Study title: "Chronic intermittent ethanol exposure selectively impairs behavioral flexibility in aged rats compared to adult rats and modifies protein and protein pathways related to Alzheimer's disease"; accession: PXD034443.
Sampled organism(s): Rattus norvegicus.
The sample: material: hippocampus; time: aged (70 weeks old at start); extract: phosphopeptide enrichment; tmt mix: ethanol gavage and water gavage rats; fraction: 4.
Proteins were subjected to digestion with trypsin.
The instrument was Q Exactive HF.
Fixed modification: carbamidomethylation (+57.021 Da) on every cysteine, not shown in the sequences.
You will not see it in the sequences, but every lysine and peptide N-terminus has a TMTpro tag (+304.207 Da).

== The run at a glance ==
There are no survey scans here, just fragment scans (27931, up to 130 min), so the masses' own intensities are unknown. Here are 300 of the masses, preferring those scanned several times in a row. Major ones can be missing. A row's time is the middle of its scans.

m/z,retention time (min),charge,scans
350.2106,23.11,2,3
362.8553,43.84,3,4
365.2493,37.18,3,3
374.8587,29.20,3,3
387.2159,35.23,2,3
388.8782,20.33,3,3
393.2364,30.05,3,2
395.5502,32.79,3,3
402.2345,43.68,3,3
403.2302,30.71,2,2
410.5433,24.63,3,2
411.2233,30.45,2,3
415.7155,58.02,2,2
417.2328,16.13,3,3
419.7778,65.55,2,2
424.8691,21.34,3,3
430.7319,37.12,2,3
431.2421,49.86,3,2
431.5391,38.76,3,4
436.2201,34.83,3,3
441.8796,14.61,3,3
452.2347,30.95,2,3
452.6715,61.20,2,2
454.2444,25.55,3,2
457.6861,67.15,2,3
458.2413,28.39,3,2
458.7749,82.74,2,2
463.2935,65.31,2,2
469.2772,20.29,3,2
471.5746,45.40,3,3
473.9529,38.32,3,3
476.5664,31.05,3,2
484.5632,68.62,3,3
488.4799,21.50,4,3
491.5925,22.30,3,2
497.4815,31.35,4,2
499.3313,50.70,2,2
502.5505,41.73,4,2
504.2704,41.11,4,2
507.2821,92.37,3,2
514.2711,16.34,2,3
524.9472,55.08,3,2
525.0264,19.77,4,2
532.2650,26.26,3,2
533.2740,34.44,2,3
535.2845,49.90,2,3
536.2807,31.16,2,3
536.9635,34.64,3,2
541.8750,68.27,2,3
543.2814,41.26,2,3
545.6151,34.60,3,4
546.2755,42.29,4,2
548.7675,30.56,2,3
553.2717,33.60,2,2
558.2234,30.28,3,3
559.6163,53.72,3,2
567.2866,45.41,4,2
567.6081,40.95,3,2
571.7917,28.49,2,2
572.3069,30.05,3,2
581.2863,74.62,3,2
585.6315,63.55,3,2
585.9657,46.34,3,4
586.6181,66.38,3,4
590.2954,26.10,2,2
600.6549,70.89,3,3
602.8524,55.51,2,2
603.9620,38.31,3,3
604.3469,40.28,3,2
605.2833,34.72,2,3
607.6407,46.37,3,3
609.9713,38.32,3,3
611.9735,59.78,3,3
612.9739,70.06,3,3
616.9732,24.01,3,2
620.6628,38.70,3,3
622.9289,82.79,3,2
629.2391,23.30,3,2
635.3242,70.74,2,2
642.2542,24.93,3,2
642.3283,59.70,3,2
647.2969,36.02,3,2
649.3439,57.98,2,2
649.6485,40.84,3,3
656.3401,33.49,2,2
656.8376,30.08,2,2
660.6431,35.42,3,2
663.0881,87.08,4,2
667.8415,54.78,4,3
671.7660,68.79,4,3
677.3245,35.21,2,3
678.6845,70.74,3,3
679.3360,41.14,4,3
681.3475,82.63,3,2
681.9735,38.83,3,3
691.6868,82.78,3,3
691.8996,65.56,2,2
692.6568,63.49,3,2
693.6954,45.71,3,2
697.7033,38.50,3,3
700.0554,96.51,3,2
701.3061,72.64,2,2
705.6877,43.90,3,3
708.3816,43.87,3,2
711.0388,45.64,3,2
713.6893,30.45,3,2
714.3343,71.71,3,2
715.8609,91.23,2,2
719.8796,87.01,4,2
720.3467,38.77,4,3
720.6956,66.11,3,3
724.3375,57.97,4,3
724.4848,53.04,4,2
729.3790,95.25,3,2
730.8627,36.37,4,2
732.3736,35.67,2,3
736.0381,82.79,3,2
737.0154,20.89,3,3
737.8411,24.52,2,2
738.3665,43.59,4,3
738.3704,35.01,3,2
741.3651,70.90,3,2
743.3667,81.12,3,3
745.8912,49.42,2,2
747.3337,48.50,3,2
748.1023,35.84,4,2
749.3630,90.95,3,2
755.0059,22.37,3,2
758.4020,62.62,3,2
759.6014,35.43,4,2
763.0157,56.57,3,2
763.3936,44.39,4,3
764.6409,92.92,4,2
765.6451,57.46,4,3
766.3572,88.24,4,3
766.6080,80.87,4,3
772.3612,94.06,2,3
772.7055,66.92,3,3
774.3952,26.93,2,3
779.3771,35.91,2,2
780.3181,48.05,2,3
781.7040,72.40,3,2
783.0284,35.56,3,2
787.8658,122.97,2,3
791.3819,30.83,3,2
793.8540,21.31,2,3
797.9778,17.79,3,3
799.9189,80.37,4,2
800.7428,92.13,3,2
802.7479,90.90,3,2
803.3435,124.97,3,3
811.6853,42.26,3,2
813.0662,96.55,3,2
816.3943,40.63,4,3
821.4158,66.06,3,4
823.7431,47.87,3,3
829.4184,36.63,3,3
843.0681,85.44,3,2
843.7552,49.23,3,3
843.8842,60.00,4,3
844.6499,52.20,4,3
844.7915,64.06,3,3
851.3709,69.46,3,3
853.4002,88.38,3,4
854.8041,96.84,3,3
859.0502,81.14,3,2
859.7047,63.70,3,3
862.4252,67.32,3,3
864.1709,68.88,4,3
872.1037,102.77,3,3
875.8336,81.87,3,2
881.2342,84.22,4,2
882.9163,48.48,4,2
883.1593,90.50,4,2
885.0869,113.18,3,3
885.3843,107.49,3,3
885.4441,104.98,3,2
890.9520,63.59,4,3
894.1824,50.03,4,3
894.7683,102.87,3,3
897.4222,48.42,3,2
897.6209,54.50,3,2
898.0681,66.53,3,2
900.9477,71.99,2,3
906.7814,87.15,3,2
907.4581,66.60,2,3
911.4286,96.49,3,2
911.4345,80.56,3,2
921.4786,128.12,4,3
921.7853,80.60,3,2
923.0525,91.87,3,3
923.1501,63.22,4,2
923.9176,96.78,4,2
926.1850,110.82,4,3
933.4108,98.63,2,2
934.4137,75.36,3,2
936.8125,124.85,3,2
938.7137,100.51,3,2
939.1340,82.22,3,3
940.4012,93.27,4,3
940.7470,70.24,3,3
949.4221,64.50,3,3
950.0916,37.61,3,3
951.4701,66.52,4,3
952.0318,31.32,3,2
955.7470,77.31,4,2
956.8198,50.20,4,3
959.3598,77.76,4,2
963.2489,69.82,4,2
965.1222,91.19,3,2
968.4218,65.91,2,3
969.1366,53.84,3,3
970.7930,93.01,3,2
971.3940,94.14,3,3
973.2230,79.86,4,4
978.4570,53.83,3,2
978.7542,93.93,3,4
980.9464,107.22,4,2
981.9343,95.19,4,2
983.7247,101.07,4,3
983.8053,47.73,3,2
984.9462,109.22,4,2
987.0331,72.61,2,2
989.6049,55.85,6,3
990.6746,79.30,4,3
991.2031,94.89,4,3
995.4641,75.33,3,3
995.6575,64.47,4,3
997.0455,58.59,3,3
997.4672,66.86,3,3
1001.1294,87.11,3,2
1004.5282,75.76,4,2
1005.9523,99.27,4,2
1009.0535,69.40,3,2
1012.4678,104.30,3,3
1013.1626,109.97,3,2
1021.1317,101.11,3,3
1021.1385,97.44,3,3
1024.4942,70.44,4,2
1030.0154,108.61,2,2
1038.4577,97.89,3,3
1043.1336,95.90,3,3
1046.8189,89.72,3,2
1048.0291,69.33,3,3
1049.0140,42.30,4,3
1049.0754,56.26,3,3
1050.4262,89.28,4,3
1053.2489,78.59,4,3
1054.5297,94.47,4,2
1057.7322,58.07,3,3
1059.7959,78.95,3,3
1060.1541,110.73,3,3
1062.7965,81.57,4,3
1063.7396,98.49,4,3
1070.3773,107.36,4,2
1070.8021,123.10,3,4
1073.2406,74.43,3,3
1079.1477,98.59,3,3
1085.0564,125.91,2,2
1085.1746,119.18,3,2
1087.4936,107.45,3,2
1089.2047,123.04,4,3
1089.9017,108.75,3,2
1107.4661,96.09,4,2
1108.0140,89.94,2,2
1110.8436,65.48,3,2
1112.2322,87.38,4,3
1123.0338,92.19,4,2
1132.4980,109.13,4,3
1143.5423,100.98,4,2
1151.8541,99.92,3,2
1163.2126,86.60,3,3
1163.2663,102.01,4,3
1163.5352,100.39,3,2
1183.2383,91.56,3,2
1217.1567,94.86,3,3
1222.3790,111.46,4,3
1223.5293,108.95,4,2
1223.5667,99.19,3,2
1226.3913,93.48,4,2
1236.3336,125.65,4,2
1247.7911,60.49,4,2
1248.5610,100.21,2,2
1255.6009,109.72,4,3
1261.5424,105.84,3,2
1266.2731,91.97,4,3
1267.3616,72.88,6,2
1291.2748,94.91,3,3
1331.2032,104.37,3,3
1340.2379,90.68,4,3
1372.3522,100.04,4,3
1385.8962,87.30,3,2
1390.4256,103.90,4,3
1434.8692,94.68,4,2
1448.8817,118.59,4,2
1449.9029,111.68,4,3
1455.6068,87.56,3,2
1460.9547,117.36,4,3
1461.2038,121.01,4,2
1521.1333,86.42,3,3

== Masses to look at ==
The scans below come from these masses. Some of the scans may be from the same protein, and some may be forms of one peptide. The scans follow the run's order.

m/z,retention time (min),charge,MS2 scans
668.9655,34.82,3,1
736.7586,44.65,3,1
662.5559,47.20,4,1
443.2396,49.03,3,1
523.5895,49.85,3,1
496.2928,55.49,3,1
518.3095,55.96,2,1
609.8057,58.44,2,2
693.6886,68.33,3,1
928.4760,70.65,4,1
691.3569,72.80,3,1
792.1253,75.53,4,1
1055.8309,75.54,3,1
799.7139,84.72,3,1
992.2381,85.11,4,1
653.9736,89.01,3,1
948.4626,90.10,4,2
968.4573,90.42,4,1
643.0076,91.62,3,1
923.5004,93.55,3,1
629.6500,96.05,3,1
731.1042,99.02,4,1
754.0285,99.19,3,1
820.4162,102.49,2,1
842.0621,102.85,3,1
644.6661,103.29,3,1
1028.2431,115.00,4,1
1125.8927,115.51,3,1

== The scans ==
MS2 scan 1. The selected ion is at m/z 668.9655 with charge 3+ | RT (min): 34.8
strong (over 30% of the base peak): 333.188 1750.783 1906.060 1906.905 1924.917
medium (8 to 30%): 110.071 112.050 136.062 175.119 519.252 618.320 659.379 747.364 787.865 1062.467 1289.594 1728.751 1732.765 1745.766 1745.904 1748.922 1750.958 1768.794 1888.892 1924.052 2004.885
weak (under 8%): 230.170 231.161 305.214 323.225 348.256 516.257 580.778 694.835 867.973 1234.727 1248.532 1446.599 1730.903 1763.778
Fragment assignments: 175.119 [y1 +R], 333.188 [y3 +SA], 519.252 [y5 +AD], 618.320 [y6 +V], 747.364 [y7 +E], 1062.467 [y10 +GEE], 1248.532 [y12 +GE], 231.161 [b1++ +R], 1446.599 [y14-H3PO4], 659.379 [b3-H3PO4], 516.257 [b7-H3PO4++], 580.778 [b8-H3PO4++], 1289.594 [b9-H3PO4], 694.835 [b10-H3PO4++], 787.865 [b12-H3PO4++], 2004.885 [prec], 305.214 [tag ion]
Assignment: RES[Phospho]GEGEEEVADSAR (prob. 99%)

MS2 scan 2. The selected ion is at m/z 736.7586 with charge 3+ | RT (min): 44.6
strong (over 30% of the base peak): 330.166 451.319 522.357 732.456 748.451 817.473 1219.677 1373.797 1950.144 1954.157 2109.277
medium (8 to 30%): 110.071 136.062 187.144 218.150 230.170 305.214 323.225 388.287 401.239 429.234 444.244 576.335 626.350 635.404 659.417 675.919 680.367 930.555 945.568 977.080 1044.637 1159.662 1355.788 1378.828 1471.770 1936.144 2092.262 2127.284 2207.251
Fragment assignments: 451.319 [y1 +K], 635.404 [y3 +PS], 732.456 [y4 +P], 680.367 [b6-H2O++], 1378.828 [b7-H3PO4], 305.214 [tag ion]
Assignment: RKSTES[Phospho]VPPSK (prob. 45%); alternatively RKS[Phospho]TESVPPSK (prob. 30%); alternatively RKST[Phospho]ESVPPSK (prob. 15%)
The doubt is over which residue is modified.

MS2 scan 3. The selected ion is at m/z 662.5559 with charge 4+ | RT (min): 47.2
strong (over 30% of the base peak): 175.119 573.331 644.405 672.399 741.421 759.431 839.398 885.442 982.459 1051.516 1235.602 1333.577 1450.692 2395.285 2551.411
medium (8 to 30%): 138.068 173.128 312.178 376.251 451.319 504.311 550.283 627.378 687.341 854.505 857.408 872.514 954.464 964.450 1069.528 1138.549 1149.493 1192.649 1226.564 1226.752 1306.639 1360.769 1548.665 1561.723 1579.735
Fragment assignments: 175.119 [y1 +R], 312.178 [y2 +H], 550.283 [y4 +TH], 687.341 [y5 +H], 885.442 [y7 +PT], 1149.493 [y9 +PS[Phospho]], 1333.577 [y11 +PS], 1548.665 [y14 +GSA], 376.251 [b1 +A], 504.311 [b2 +Q], 857.408 [b5 +S[Phospho]VS], 954.464 [y8-H3PO4], 1051.516 [y9-H3PO4], 1235.602 [y11-H3PO4], 1306.639 [y12-H3PO4], 1450.692 [y14-H3PO4], 1579.735 [y15-H3PO4], 573.331 [b3-H3PO4], 672.399 [b4-H3PO4], 759.431 [b5-H3PO4], 839.398 [b5-H2O], 872.514 [b6-H3PO4], 1138.549 [b8-H2O], 1226.564 [b9-NH3]
Assignment: AQS[Phospho]VSLEGSAPSPS[Phospho]PTHTHHR (prob. 98%)

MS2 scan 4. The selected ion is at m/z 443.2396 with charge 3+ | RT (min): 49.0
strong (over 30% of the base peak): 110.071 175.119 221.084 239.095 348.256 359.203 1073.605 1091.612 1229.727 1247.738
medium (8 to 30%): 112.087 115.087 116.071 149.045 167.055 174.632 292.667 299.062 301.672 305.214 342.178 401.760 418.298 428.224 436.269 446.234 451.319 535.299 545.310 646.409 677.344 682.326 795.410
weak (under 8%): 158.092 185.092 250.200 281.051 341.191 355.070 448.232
Fragment assignments: 175.119 [y1 +R], 359.203 [y3 +PS], 418.298 [b1 +L], 646.409 [b3 +LD], 401.760 [b4++ +R], 158.092 [y1-NH3], 341.191 [y3-H2O], 342.178 [y3-NH3], 428.224 [y4-H3PO4], 292.667 [y5-H3PO4++], 436.269 [b5-H3PO4++], 112.087 [imm(R-NH3)], 305.214 [tag ion]
Assignment: LLDRS[Phospho]PSR (prob. 90%)

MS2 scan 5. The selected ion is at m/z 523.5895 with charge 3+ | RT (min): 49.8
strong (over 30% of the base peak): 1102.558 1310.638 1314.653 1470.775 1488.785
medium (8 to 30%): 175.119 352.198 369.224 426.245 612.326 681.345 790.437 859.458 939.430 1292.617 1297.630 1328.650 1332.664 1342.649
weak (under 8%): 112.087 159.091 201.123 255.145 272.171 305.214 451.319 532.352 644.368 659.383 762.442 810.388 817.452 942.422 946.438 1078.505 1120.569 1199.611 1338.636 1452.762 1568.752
Fragment assignments: 175.119 [y1 +R], 272.171 [y2 +P], 369.224 [y3 +P], 426.245 [y4 +G], 612.326 [y5 +W], 532.352 [b2 +AR], 790.437 [b4 +EE], 255.145 [y2-NH3], 352.198 [y3-NH3], 681.345 [y6-H3PO4], 810.388 [y7-H3PO4], 644.368 [b3-NH3], 859.458 [b5-H3PO4], 939.430 [b5-H2O], 1102.558 [b7-H3PO4], 1199.611 [b8-H3PO4], 762.442 [a4], 1568.752 [prec], 112.087 [imm(R-NH3)], 159.091 [imm(W)], 305.214 [tag ion]
Assignment: AREES[Phospho]WGPPR (prob. 99%)

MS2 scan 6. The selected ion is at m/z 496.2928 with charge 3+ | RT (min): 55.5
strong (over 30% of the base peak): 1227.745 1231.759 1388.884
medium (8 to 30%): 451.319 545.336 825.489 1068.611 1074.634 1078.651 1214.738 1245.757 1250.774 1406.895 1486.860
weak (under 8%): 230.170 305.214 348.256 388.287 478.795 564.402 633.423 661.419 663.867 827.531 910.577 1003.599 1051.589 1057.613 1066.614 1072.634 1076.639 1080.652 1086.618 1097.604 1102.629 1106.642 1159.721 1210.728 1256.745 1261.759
Fragment assignments: 451.319 [y1 +K], 564.402 [y2 +L], 633.423 [y3-H3PO4], 827.531 [y5-H3PO4], 545.336 [b2-NH3], 825.489 [b5-H3PO4], 1486.860 [prec], 305.214 [tag ion]
Assignment: TRPPS[Phospho]LK (prob. 90%)

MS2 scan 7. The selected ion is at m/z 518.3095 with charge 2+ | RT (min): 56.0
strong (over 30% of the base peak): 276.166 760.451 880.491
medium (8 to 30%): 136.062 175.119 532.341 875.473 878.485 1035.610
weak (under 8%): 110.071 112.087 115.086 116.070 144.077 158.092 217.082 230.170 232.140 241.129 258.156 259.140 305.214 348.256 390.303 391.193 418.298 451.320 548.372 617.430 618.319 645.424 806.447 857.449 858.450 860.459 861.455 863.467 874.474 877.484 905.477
Fragment assignments: 175.119 [y1 +R], 276.166 [y2 +T], 391.193 [y3 +D], 618.319 [y6 +GGL], 418.298 [b1 +L], 532.341 [b3 +GG], 645.424 [b4 +L], 760.451 [b5 +D], 158.092 [y1-NH3], 258.156 [y2-H2O], 259.140 [y2-NH3], 390.303 [a1], 617.430 [a4], 1035.610 [prec], 217.082 [internal DT], 112.087 [imm(R-NH3)], 305.214 [tag ion]
Assignment: LGGLDTR (prob. 98%)

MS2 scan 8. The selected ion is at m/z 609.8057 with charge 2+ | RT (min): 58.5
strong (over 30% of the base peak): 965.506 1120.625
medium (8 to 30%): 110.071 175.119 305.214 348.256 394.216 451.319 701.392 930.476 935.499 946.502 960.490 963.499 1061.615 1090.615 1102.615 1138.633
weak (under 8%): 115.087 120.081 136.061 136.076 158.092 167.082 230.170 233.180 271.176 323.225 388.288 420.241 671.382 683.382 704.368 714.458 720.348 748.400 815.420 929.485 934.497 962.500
Fragment assignments: 175.119 [y1 +R], 420.241 [b1 +D], 158.092 [y1-NH3], 271.176 [y2-NH3], 701.392 [y7-H3PO4], 720.348 [b5-H3PO4], 946.502 [b7-H3PO4], 305.214 [tag ion]
Assignment: DSGSS[Phospho]LIR (prob. 35%); alternatively DSGS[Phospho]SLIR (prob. 25%); alternatively DS[Phospho]GSSLIR (prob. 25%)
The doubt is over which residue is modified.

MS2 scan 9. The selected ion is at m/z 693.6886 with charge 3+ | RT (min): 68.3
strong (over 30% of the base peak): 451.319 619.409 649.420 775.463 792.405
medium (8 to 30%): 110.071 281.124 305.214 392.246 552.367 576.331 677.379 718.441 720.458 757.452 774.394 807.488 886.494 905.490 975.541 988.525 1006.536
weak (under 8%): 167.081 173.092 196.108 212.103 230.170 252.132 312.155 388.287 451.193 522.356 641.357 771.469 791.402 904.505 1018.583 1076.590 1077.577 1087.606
Fragment assignments: 451.319 [y1 +K], 552.367 [y2 +T], 649.420 [y3 +P], 392.246 [b1 +S], 576.331 [b3 +PS], 677.379 [b4 +T], 792.405 [b5 +D], 905.490 [b6 +I], 1006.536 [b7 +T], 1077.577 [b8 +A], 718.441 [y4-H3PO4], 775.463 [y5-H3PO4], 904.505 [y6-H3PO4], 975.541 [y7-H3PO4], 1076.590 [y8-H3PO4], 774.394 [b5-H2O], 988.525 [b7-H2O], 173.092 [internal TA], 305.214 [tag ion]
Assignment: SPSTDITAEGS[Phospho]PTK (prob. 99%)

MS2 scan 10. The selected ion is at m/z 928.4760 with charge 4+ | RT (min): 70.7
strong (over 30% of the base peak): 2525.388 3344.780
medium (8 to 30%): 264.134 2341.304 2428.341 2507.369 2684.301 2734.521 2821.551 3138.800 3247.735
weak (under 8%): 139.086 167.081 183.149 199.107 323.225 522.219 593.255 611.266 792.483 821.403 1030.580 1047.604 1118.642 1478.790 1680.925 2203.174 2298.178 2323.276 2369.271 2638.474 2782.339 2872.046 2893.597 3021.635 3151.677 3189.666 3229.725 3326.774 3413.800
Fragment assignments: 792.483 [y7], 1047.604 [y10 +PAS], 1118.642 [y11 +A], 1680.925 [y16], 1030.580 [y10-NH3], 2203.174 [y22-H2O]
Assignment: TPS[Phospho]PPEEASPLPSPTASPNHTLAPASPAPVRPR (prob. 25%); alternatively T[Phospho]PSPPEEASPLPSPTASPNHTLAPASPAPVRPR (prob. 10%); alternatively TPSPPEEAS[Phospho]PLPSPTASPNHTLAPASPAPVRPR (prob. 10%); alternatively TPSPPEEASPLPS[Phospho]PTASPNHTLAPASPAPVRPR (prob. 10%)
The doubt is over which residue is modified.

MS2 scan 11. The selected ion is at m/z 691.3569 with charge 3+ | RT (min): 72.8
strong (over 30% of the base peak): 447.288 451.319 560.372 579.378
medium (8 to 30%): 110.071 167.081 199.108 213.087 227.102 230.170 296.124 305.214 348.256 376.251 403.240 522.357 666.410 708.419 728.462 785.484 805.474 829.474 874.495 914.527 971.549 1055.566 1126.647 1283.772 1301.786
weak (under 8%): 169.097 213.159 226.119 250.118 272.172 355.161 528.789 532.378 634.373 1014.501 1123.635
Fragment assignments: 451.319 [y1 +K], 522.357 [y2 +A], 579.378 [y3 +G], 708.419 [y4 +E], 805.474 [y5 +P], 403.240 [y5++], 376.251 [b1 +A], 447.288 [b2 +A], 560.372 [b3 +L], 728.462 [b5 +PA], 785.484 [b6 +G], 914.527 [b7 +E], 971.549 [b8 +G], 874.495 [y6-H3PO4], 348.256 [a1], 532.378 [a3], 169.097 [internal PA], 199.108 [internal PE-CO], 226.119 [internal PAG], 227.102 [internal PE], 355.161 [internal PAGE], 305.214 [tag ion]
Assignment: AALPAGEGES[Phospho]PEGAK (prob. 99%)

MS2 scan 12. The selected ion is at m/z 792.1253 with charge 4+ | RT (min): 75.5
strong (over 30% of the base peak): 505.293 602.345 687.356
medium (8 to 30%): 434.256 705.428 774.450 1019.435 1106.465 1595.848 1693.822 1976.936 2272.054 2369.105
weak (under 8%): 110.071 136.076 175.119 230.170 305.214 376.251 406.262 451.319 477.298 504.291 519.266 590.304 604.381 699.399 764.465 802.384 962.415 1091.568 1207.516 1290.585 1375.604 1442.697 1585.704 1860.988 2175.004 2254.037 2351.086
Fragment assignments: 175.119 [y1 +R], 519.266 [y4 +GTW], 590.304 [y5 +A], 687.356 [y6 +P], 802.384 [y7 +D], 962.415 [y8 +C], 1019.435 [y9 +G], 1106.465 [y10 +S], 1207.516 [y11 +T], 1375.604 [y13 +PA], 1976.936 [y19], 434.256 [b1 +E], 505.293 [b2 +A], 602.345 [b3 +P], 699.399 [b4 +P], 1442.697 [b10], 1693.822 [b13 +PPG], 2175.004 [y21-H3PO4], 2272.054 [y22-H3PO4], 2369.105 [y23-H3PO4], 1091.568 [b8-H3PO4], 1595.848 [b13-H3PO4], 1860.988 [b16-H3PO4], 406.262 [a1], 477.298 [a2], 305.214 [tag ion]
Assignment: EAPPPPES[Phospho]PRPPGPPATSGCDPAGTWR (prob. 99%)

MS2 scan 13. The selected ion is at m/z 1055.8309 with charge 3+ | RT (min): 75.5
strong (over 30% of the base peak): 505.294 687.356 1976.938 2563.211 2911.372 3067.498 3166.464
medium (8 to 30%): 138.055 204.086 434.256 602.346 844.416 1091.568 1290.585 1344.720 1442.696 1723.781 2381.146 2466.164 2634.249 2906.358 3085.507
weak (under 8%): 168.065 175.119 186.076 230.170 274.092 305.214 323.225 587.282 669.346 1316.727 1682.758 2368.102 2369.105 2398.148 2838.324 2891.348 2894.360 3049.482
Same neutral mass as scan 12, at another charge and at about the same time. Recurring here: that scan's b1, b2, b3, b10, y1, y6 and y19.
Fragment assignments: 175.119 [y1 +R], 687.356 [y6], 1723.781 [y17], 1976.938 [y19 +PR], 434.256 [b1 +E], 505.294 [b2 +A], 602.346 [b3 +P], 1442.696 [b10], 669.346 [y6-H2O], 2369.105 [y23-H3PO4], 2466.164 [y24-H3PO4], 2563.211 [y25-H3PO4], 2634.249 [y26-H3PO4], 1091.568 [b8-H3PO4], 1344.720 [b10-H3PO4], 2381.146 [b21-H3PO4], 305.214 [tag ion]
Assignment: EAPPPPES[Phospho]PRPPGPPATSGCDPAGTWR (prob. 90%)

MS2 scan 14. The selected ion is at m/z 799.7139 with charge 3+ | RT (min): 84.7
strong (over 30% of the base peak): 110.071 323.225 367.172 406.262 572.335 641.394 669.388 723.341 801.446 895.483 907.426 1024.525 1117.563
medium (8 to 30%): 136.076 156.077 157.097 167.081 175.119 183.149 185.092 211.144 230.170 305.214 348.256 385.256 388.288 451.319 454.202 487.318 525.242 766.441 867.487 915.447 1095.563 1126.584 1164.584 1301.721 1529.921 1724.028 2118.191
Fragment assignments: 156.077 [y1 +H], 367.172 [y3 +PN], 454.202 [y4 +S], 525.242 [y5 +A], 723.341 [y7 +PT], 907.426 [y9 +PS], 1117.563 [y11 +PL], 406.262 [b1 +T], 572.335 [b3-H3PO4], 669.388 [b4-H3PO4], 766.441 [b5-H3PO4], 895.483 [b6-H3PO4], 1024.525 [b7-H3PO4], 1095.563 [b8-H3PO4], 157.097 [internal SP-CO], 167.081 [internal SP-H2O], 183.149 [internal PL-CO], 185.092 [internal SP], 211.144 [internal PL], 110.071 [imm(H)], 305.214 [tag ion]
Assignment: TPS[Phospho]PPEEASPLPSPTASPNH (prob. 99%)

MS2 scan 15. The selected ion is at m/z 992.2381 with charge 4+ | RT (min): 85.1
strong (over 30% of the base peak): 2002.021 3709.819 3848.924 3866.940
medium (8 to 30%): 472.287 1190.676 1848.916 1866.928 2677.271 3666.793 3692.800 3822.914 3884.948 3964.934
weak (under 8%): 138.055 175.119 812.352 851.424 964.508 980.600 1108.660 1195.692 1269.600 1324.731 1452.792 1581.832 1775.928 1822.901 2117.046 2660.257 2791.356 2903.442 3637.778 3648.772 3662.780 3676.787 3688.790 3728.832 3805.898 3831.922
Fragment assignments: 175.119 [y1 +R], 472.287 [y4 +PVT], 851.424 [y7 +SYE], 964.508 [y8 +L], 1190.676 [y10 +LI], 1775.928 [y15], 2002.021 [y17 +PE], 2117.046 [y18 +D], 980.600 [b3 +NKE], 1108.660 [b4 +Q], 1195.692 [b5 +S], 1324.731 [b6 +E], 1452.792 [b7 +Q], 1581.832 [b8 +E], 1866.928 [b11-H3PO4], 2791.356 [b19-H3PO4]
Assignment: NKEQSEQETS[Phospho]DPERGQEDLILSYEPVTR (prob. 75%); alternatively NKEQSEQET[Phospho]SDPERGQEDLILSYEPVTR (prob. 25%)
The doubt is over which residue is modified.

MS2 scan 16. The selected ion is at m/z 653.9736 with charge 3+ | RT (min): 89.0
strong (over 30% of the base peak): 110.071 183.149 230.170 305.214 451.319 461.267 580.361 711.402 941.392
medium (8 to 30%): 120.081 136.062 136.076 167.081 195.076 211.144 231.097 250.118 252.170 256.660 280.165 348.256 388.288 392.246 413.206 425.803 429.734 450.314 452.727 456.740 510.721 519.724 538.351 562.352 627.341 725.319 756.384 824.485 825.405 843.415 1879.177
Fragment assignments: 451.319 [y1 +K], 580.361 [y2 +E], 711.402 [y3 +M], 824.485 [y4 +L], 392.246 [b1 +S], 562.352 [y2-H2O], 725.319 [b4-H2O], 941.392 [b6-H3PO4], 183.149 [internal PL-CO], 211.144 [internal PL], 305.214 [tag ion]
Assignment: SS[Phospho]PSES[Phospho]PLMEK (prob. 65%); alternatively SS[Phospho]PS[Phospho]ESPLMEK (prob. 35%)
The doubt is over which residue is modified.

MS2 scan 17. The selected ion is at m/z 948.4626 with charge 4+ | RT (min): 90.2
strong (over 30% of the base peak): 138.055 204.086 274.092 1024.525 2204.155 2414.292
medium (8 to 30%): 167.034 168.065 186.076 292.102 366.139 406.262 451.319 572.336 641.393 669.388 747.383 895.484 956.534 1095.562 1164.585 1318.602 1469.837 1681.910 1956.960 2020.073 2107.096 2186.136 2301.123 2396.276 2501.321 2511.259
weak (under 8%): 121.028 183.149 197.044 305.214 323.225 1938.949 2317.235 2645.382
Fragment assignments: 1469.837 [y14], 406.262 [b1 +T], 2020.073 [y20-NH3], 2107.096 [y21-NH3], 2204.155 [y22-NH3], 2317.235 [y23-NH3], 2414.292 [y24-NH3], 572.336 [b3-H3PO4], 669.388 [b4-H3PO4], 895.484 [b6-H3PO4], 1024.525 [b7-H3PO4], 1095.562 [b8-H3PO4], 305.214 [tag ion]
Assignment: TPS[Phospho]PPEEAS[Phospho]PLPSPTASPNHTLAPASPAPVRPR (prob. 45%); alternatively TPS[Phospho]PPEEASPLPS[Phospho]PTASPNHTLAPASPAPVRPR (prob. 10%)
The doubt is over which residue is modified.

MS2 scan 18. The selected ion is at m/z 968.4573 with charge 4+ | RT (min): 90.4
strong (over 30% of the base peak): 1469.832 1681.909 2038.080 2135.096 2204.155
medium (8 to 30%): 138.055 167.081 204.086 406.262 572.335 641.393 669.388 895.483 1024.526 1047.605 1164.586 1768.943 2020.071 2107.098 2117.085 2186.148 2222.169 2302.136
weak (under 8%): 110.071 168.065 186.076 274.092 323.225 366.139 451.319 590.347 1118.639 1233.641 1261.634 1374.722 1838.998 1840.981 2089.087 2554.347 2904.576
Fragment assignments: 1047.605 [y10], 1118.639 [y11 +A], 1469.832 [y14 +HTL], 1838.998 [y18], 406.262 [b1 +T], 2020.071 [y20-NH3], 572.335 [b3-H3PO4], 669.388 [b4-H3PO4], 895.483 [b6-H3PO4], 1024.526 [b7-H3PO4], 110.071 [imm(H)]
Assignment: TPS[Phospho]PPEEAS[Phospho]PLPS[Phospho]PTASPNHTLAPASPAPVRPR (prob. 65%); alternatively TPS[Phospho]PPEEAS[Phospho]PLPSPTAS[Phospho]PNHTLAPASPAPVRPR (prob. 5%)
The doubt is over which residue is modified.

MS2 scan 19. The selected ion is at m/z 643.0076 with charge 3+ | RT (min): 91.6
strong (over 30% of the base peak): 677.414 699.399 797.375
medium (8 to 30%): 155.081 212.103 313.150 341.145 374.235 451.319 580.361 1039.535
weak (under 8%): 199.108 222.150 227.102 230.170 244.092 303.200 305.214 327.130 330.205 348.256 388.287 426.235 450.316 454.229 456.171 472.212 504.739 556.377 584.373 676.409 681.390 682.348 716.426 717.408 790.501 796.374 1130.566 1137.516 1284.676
Fragment assignments: 451.319 [y1 +K], 580.361 [y2 +E], 677.414 [y3 +P], 790.501 [y4 +L], 472.212 [b1 +S[Phospho]], 682.348 [b3 +PL], 797.375 [b4 +D], 1137.516 [b8], 330.205 [y3-H2O++], 584.373 [b3-H3PO4], 699.399 [b4-H3PO4], 1039.535 [b8-H3PO4], 155.081 [internal PG], 199.108 [internal PE-CO], 212.103 [internal PGG], 227.102 [internal PE], 244.092 [internal GGE], 327.130 [internal DPGG], 341.145 [internal PGGE], 454.229 [internal PGGEL], 305.214 [tag ion]
Assignment: S[Phospho]PLDPGGELPEK (prob. 99%)

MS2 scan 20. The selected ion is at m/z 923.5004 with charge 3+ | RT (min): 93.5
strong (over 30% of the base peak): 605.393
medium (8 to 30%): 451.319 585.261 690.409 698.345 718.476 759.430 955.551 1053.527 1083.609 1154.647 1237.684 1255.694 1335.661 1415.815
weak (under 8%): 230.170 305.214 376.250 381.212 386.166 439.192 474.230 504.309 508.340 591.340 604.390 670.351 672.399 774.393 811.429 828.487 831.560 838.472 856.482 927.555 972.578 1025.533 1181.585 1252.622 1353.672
Fragment assignments: 451.319 [y1 +K], 508.340 [y2 +G], 605.393 [y3 +P], 718.476 [y4 +L], 831.560 [y5 +L], 1415.815 [y12], 376.250 [b1 +A], 504.309 [b2 +Q], 591.340 [b3 +S], 690.409 [b4 +V], 1053.527 [b7 +S[Phospho]PV], 1181.585 [b8 +Q], 1252.622 [b9 +A], 1353.672 [b10 +T], 672.399 [b4-H2O], 759.430 [b5-H3PO4], 856.482 [b6-H3PO4], 955.551 [b7-H3PO4], 1083.609 [b8-H3PO4], 1154.647 [b9-H3PO4], 1255.694 [b10-H3PO4], 1335.661 [b10-H2O], 1025.533 [a7], 386.166 [internal PSGGS], 305.214 [tag ion]
Assignment: AQSVS[Phospho]PVQATPSGGSAQLLPGK (prob. 99%)

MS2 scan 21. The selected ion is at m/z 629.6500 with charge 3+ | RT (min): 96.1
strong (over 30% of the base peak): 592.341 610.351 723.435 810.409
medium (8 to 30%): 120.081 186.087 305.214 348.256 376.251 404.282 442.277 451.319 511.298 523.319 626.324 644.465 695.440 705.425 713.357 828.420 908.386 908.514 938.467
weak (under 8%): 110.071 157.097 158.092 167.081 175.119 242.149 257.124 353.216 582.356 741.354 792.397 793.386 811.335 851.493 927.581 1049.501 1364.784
Fragment assignments: 175.119 [y1 +R], 442.277 [y4 +GPL], 811.335 [y7 +SDS[Phospho]], 908.386 [y8 +P], 376.251 [b1 +A], 523.319 [b2 +F], 610.351 [b3 +S], 723.435 [b4 +I], 851.493 [b5 +Q], 908.514 [b6 +G], 158.092 [y1-NH3], 511.298 [y5-H3PO4], 626.324 [y6-H3PO4], 713.357 [y7-H3PO4], 810.409 [y8-H3PO4], 938.467 [y10-H3PO4], 592.341 [b3-H2O], 705.425 [b4-H2O], 348.256 [a1], 582.356 [a3], 695.440 [a4], 186.087 [internal QG], 242.149 [internal IQ], 257.124 [internal QGA], 120.081 [imm(F)], 305.214 [tag ion]
Assignment: AFSIQGAPSDS[Phospho]GPLR (prob. 98%)

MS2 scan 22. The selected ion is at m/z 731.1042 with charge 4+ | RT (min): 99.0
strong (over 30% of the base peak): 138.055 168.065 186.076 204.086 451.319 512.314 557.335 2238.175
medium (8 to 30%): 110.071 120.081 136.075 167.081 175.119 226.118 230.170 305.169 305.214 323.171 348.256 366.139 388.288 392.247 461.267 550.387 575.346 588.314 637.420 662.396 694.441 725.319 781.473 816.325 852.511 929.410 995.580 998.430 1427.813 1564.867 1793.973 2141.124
Fragment assignments: 451.319 [y1 +K], 550.387 [y2 +V], 637.420 [y3 +S], 694.441 [y4 +G], 781.473 [y5 +S], 852.511 [y6 +A], 392.247 [b1 +S], 816.325 [b4 +S[Phospho]PC], 929.410 [b5 +L], 461.267 [b2-H3PO4], 998.430 [b6-H2O], 305.214 [tag ion]
Assignment: SS[Phospho]PCLSTTSQLSSMSMASGSVK (prob. 90%)

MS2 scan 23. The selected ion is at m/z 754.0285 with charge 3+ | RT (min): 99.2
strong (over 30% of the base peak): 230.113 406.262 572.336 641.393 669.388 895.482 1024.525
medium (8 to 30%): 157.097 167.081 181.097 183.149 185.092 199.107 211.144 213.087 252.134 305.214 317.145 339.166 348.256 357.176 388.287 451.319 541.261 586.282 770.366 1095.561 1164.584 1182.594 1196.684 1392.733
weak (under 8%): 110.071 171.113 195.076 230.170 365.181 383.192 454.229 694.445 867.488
Compared with scan 14, the neutral mass is about 137.06 Da lighter. The peaks in common include scan 14's b1. Shifted by that mass: scan 14's y3 to 230.113 (y2 here), y4 to 317.145 (y3 here), y7 to 586.282 (y6 here), y9 to 770.366 (y8 here).
Fragment assignments: 230.113 [y2 +PN], 317.145 [y3 +S], 586.282 [y6 +PTA], 770.366 [y8 +PS], 406.262 [b1 +T], 213.087 [y2-NH3], 572.336 [b3-H3PO4], 669.388 [b4-H3PO4], 895.482 [b6-H3PO4], 1024.525 [b7-H3PO4], 1095.561 [b8-H3PO4], 1182.594 [b9-H3PO4], 1392.733 [b11-H3PO4], 157.097 [internal SP-CO], 167.081 [internal SP-H2O], 171.113 [internal PT-CO], 181.097 [internal PT-H2O], 183.149 [internal PL-CO], 185.092 [internal SP], 199.107 [internal PT], 211.144 [internal PL], 357.176 [internal SPTA], 383.192 [internal PSPT], 454.229 [internal PSPTA], 541.261 [internal PSPTAS], 305.214 [tag ion]
Assignment: TPS[Phospho]PPEEASPLPSPTASPN (prob. 99%)

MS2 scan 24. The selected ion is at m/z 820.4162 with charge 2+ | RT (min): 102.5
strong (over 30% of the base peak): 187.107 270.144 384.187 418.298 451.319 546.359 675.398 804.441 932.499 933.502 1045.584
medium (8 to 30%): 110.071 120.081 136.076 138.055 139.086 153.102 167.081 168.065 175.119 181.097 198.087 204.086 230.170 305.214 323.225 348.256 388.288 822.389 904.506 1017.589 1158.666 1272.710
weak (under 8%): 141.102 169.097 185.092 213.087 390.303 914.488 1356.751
Fragment assignments: 187.107 [y2 +PA], 418.298 [b1 +L], 546.359 [b2 +Q], 675.398 [b3 +E], 804.441 [b4 +E], 932.499 [b5 +Q], 1045.584 [b6 +L], 1158.666 [b7 +L], 1272.710 [b8 +N], 169.097 [y2-H2O], 270.144 [y3-H3PO4], 384.187 [y4-H3PO4], 914.488 [b5-H2O], 390.303 [a1], 904.506 [a5], 1017.589 [a6], 305.214 [tag ion], 933.502 [b5 iso1]
Assignment: LQEEQLLNT[Phospho]PA (prob. 99%)

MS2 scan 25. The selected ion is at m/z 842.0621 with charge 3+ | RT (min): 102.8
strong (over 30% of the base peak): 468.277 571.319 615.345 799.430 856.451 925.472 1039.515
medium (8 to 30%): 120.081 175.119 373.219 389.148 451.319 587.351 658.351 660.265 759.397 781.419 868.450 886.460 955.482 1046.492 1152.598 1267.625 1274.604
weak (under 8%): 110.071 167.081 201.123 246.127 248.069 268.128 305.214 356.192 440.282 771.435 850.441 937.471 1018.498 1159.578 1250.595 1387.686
Fragment assignments: 175.119 [y1 +R], 373.219 [y3 +PT], 571.319 [y5 +PT], 658.351 [y6 +S], 759.397 [y7 +T], 856.451 [y8 +P], 468.277 [b1 +Y], 615.345 [b2 +F], 799.430 [b4 +PS], 886.460 [b5 +S], 1046.492 [b6 +C], 1159.578 [b7 +L], 1274.604 [b8 +D], 1387.686 [b9 +L], 356.192 [y3-NH3], 925.472 [y9-H3PO4], 1039.515 [y10-H3PO4], 1152.598 [y11-H3PO4], 1267.625 [y12-H3PO4], 781.419 [b4-H2O], 868.450 [b5-H2O], 440.282 [a1], 587.351 [a2], 771.435 [a4], 1018.498 [a6], 248.069 [internal SC], 389.148 [internal CLD], 660.265 [internal PSSCLD], 120.081 [imm(F)], 305.214 [tag ion]
Assignment: YFPSSCLDLNS[Phospho]PTSPTPTR (prob. 99%)

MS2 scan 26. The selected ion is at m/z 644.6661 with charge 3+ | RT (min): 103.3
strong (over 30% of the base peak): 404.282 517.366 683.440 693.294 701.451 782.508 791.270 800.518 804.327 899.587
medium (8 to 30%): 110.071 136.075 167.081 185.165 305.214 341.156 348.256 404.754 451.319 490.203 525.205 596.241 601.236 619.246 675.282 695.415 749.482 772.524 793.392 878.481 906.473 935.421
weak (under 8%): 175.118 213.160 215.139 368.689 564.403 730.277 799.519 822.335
Fragment assignments: 791.270 [y7], 404.282 [b1 +V], 517.366 [b2 +I], 701.451 [b4 +PS], 800.518 [b5 +V], 899.587 [b6 +V], 525.205 [y5-H3PO4], 596.241 [y6-H3PO4], 693.294 [y7-H3PO4], 822.335 [y8-H3PO4], 935.421 [y9-H3PO4], 683.440 [b4-H2O], 782.508 [b5-H2O], 772.524 [a5], 185.165 [internal VI-CO], 213.160 [internal VI], 110.071 [imm(H)], 305.214 [tag ion]
Assignment: VIPSVVIEPAS[Phospho]NHEG (prob. 99%)

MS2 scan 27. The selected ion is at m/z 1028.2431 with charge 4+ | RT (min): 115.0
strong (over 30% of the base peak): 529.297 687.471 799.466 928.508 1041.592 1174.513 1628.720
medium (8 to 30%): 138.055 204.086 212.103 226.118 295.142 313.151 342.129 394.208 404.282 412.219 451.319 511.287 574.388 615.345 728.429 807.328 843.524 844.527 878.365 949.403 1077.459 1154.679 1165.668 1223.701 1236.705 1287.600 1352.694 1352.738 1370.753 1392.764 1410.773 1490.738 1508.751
Fragment assignments: 807.328 [y6], 878.365 [y7 +A], 949.403 [y8 +A], 1077.459 [y9 +Q], 1174.513 [y10 +P], 1287.600 [y11 +L], 1628.720 [y14 +PED], 615.345 [b2 +YF], 728.429 [b3 +L], 799.466 [b4 +A], 928.508 [b5 +E], 1041.592 [b6 +L], 1154.679 [b7 +L], 1370.753 [b9 +SE], 1223.701 [b8-H2O], 1352.738 [b9-H2O], 212.103 [internal PN], 226.118 [internal PQ], 342.129 [internal PED]
Assignment: YFLAELLSEPNQTENDALEPEDLPQAAEQDEMR (prob. 90%)

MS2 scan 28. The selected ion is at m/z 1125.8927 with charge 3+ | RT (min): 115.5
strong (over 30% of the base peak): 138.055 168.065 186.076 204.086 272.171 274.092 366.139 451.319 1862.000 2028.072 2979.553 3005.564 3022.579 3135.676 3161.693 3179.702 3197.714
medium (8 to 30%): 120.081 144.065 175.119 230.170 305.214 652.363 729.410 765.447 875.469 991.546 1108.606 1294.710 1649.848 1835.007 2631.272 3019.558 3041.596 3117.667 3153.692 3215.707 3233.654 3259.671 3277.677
Fragment assignments: 175.119 [y1 +R], 272.171 [y2 +P], 652.363 [b3 +FAE], 765.447 [b4 +L], 991.546 [b6 +PE], 1294.710 [b8 +FR], 1649.848 [b11 +PEE], 1862.000 [b13 +VL], 2028.072 [b15-H3PO4], 120.081 [imm(F)], 305.214 [tag ion]
Assignment: FAELPEFRPEEVLPS[Phospho]PTLQSLATS[Phospho]PR (prob. 35%); alternatively FAELPEFRPEEVLPSPTLQS[Phospho]LATS[Phospho]PR (prob. 15%); alternatively FAELPEFRPEEVLPS[Phospho]PTLQS[Phospho]LATSPR (prob. 15%); alternatively FAELPEFRPEEVLPSPTLQSLAT[Phospho]S[Phospho]PR (prob. 5%)
The doubt is over which residue is modified.

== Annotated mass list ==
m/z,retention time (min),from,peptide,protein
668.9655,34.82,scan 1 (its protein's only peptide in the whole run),RES[Phospho]GEGEEEVADSAR,Lrrc47 (rests on one peptide)
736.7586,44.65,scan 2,RKSTES[Phospho]VPPSK (site uncertain),Tacc2
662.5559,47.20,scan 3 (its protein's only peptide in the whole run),AQS[Phospho]VSLEGSAPSPS[Phospho]PTHTHHR,Rasgrp2 (rests on one peptide)
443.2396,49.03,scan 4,LLDRS[Phospho]PSR,Cdkl5
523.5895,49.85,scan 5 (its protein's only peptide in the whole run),AREES[Phospho]WGPPR,Eif3a (rests on one peptide)
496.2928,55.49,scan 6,TRPPS[Phospho]LK,Tacc2
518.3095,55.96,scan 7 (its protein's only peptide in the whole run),LGGLDTR,Vps52 (rests on one peptide)
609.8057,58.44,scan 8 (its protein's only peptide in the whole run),DSGSS[Phospho]LIR (site uncertain),Abcb1a (rests on one peptide)
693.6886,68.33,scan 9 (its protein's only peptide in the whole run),SPSTDITAEGS[Phospho]PTK,Kcnq5 (rests on one peptide)
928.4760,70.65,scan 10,TPS[Phospho]PPEEASPLPSPTASPNHTLAPASPAPVRPR (only a guess),"Amph, if the peptide is right"
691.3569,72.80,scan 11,AALPAGEGES[Phospho]PEGAK,Amph
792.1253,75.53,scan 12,EAPPPPES[Phospho]PRPPGPPATSGCDPAGTWR,Dclk2
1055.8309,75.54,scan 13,EAPPPPES[Phospho]PRPPGPPATSGCDPAGTWR,Dclk2
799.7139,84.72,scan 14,TPS[Phospho]PPEEASPLPSPTASPNH,Amph
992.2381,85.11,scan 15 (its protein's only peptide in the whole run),NKEQSEQETS[Phospho]DPERGQEDLILSYEPVTR (site uncertain),Dlg2 (rests on one peptide)
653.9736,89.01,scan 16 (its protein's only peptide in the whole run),SS[Phospho]PSES[Phospho]PLMEK (site uncertain),Slc20a1 (rests on one peptide)
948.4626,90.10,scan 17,TPS[Phospho]PPEEAS[Phospho]PLPSPTASPNHTLAPASPAPVRPR (only a guess),"Amph, if the peptide is right"
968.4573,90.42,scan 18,TPS[Phospho]PPEEAS[Phospho]PLPS[Phospho]PTASPNHTLAPASPAPVRPR (uncertain),"Amph, if the peptide is right"
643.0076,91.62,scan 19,S[Phospho]PLDPGGELPEK,Camsap1
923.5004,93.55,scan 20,AQSVS[Phospho]PVQATPSGGSAQLLPGK,Cic
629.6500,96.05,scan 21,AFSIQGAPSDS[Phospho]GPLR,Amph
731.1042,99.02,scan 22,SS[Phospho]PCLSTTSQLSSMSMASGSVK,Camsap1
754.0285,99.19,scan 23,TPS[Phospho]PPEEASPLPSPTASPN,Amph
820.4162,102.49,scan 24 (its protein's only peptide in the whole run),LQEEQLLNT[Phospho]PA,Pm20d2 (rests on one peptide)
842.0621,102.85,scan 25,YFPSSCLDLNS[Phospho]PTSPTPTR,Cdkl5
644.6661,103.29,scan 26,VIPSVVIEPAS[Phospho]NHEG,Amph
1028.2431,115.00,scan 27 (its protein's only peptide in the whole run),YFLAELLSEPNQTENDALEPEDLPQAAEQDEMR,Sst (rests on one peptide)
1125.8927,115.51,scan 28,FAELPEFRPEEVLPS[Phospho]PTLQSLATS[Phospho]PR (only a guess),"Cic, if the peptide is right"

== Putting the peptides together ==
- Scans 2 and 6: 2 peptides of Transforming, acidic coiled-coil containing protein 2 (Tacc2, A0A0G2K598). These scans cover residues 1969-1979 and 2029-2035 of its 2874 residues.
- Scans 4 and 25: 2 peptides of Cyclin-dependent kinase-like 5 (Cdkl5, A0ABK0LP10). These scans cover residues 302-309 and 516-534 of its 1001 residues.
- Scans 11, 14, 21, 23 and 26: 5 peptides of Amphiphysin (Amph, O08838). These scans cover residues 242-256, 260-279, 487-501 and 529-543 of its 683 residues. Scans 10, 17 and 18 may belong here too.
- Scans 19 and 22: 2 peptides of Calmodulin-regulated spectrin-associated protein 1 (Camsap1, D3Z8E6). These scans cover residues 809-830 and 1154-1165 of its 1604 residues.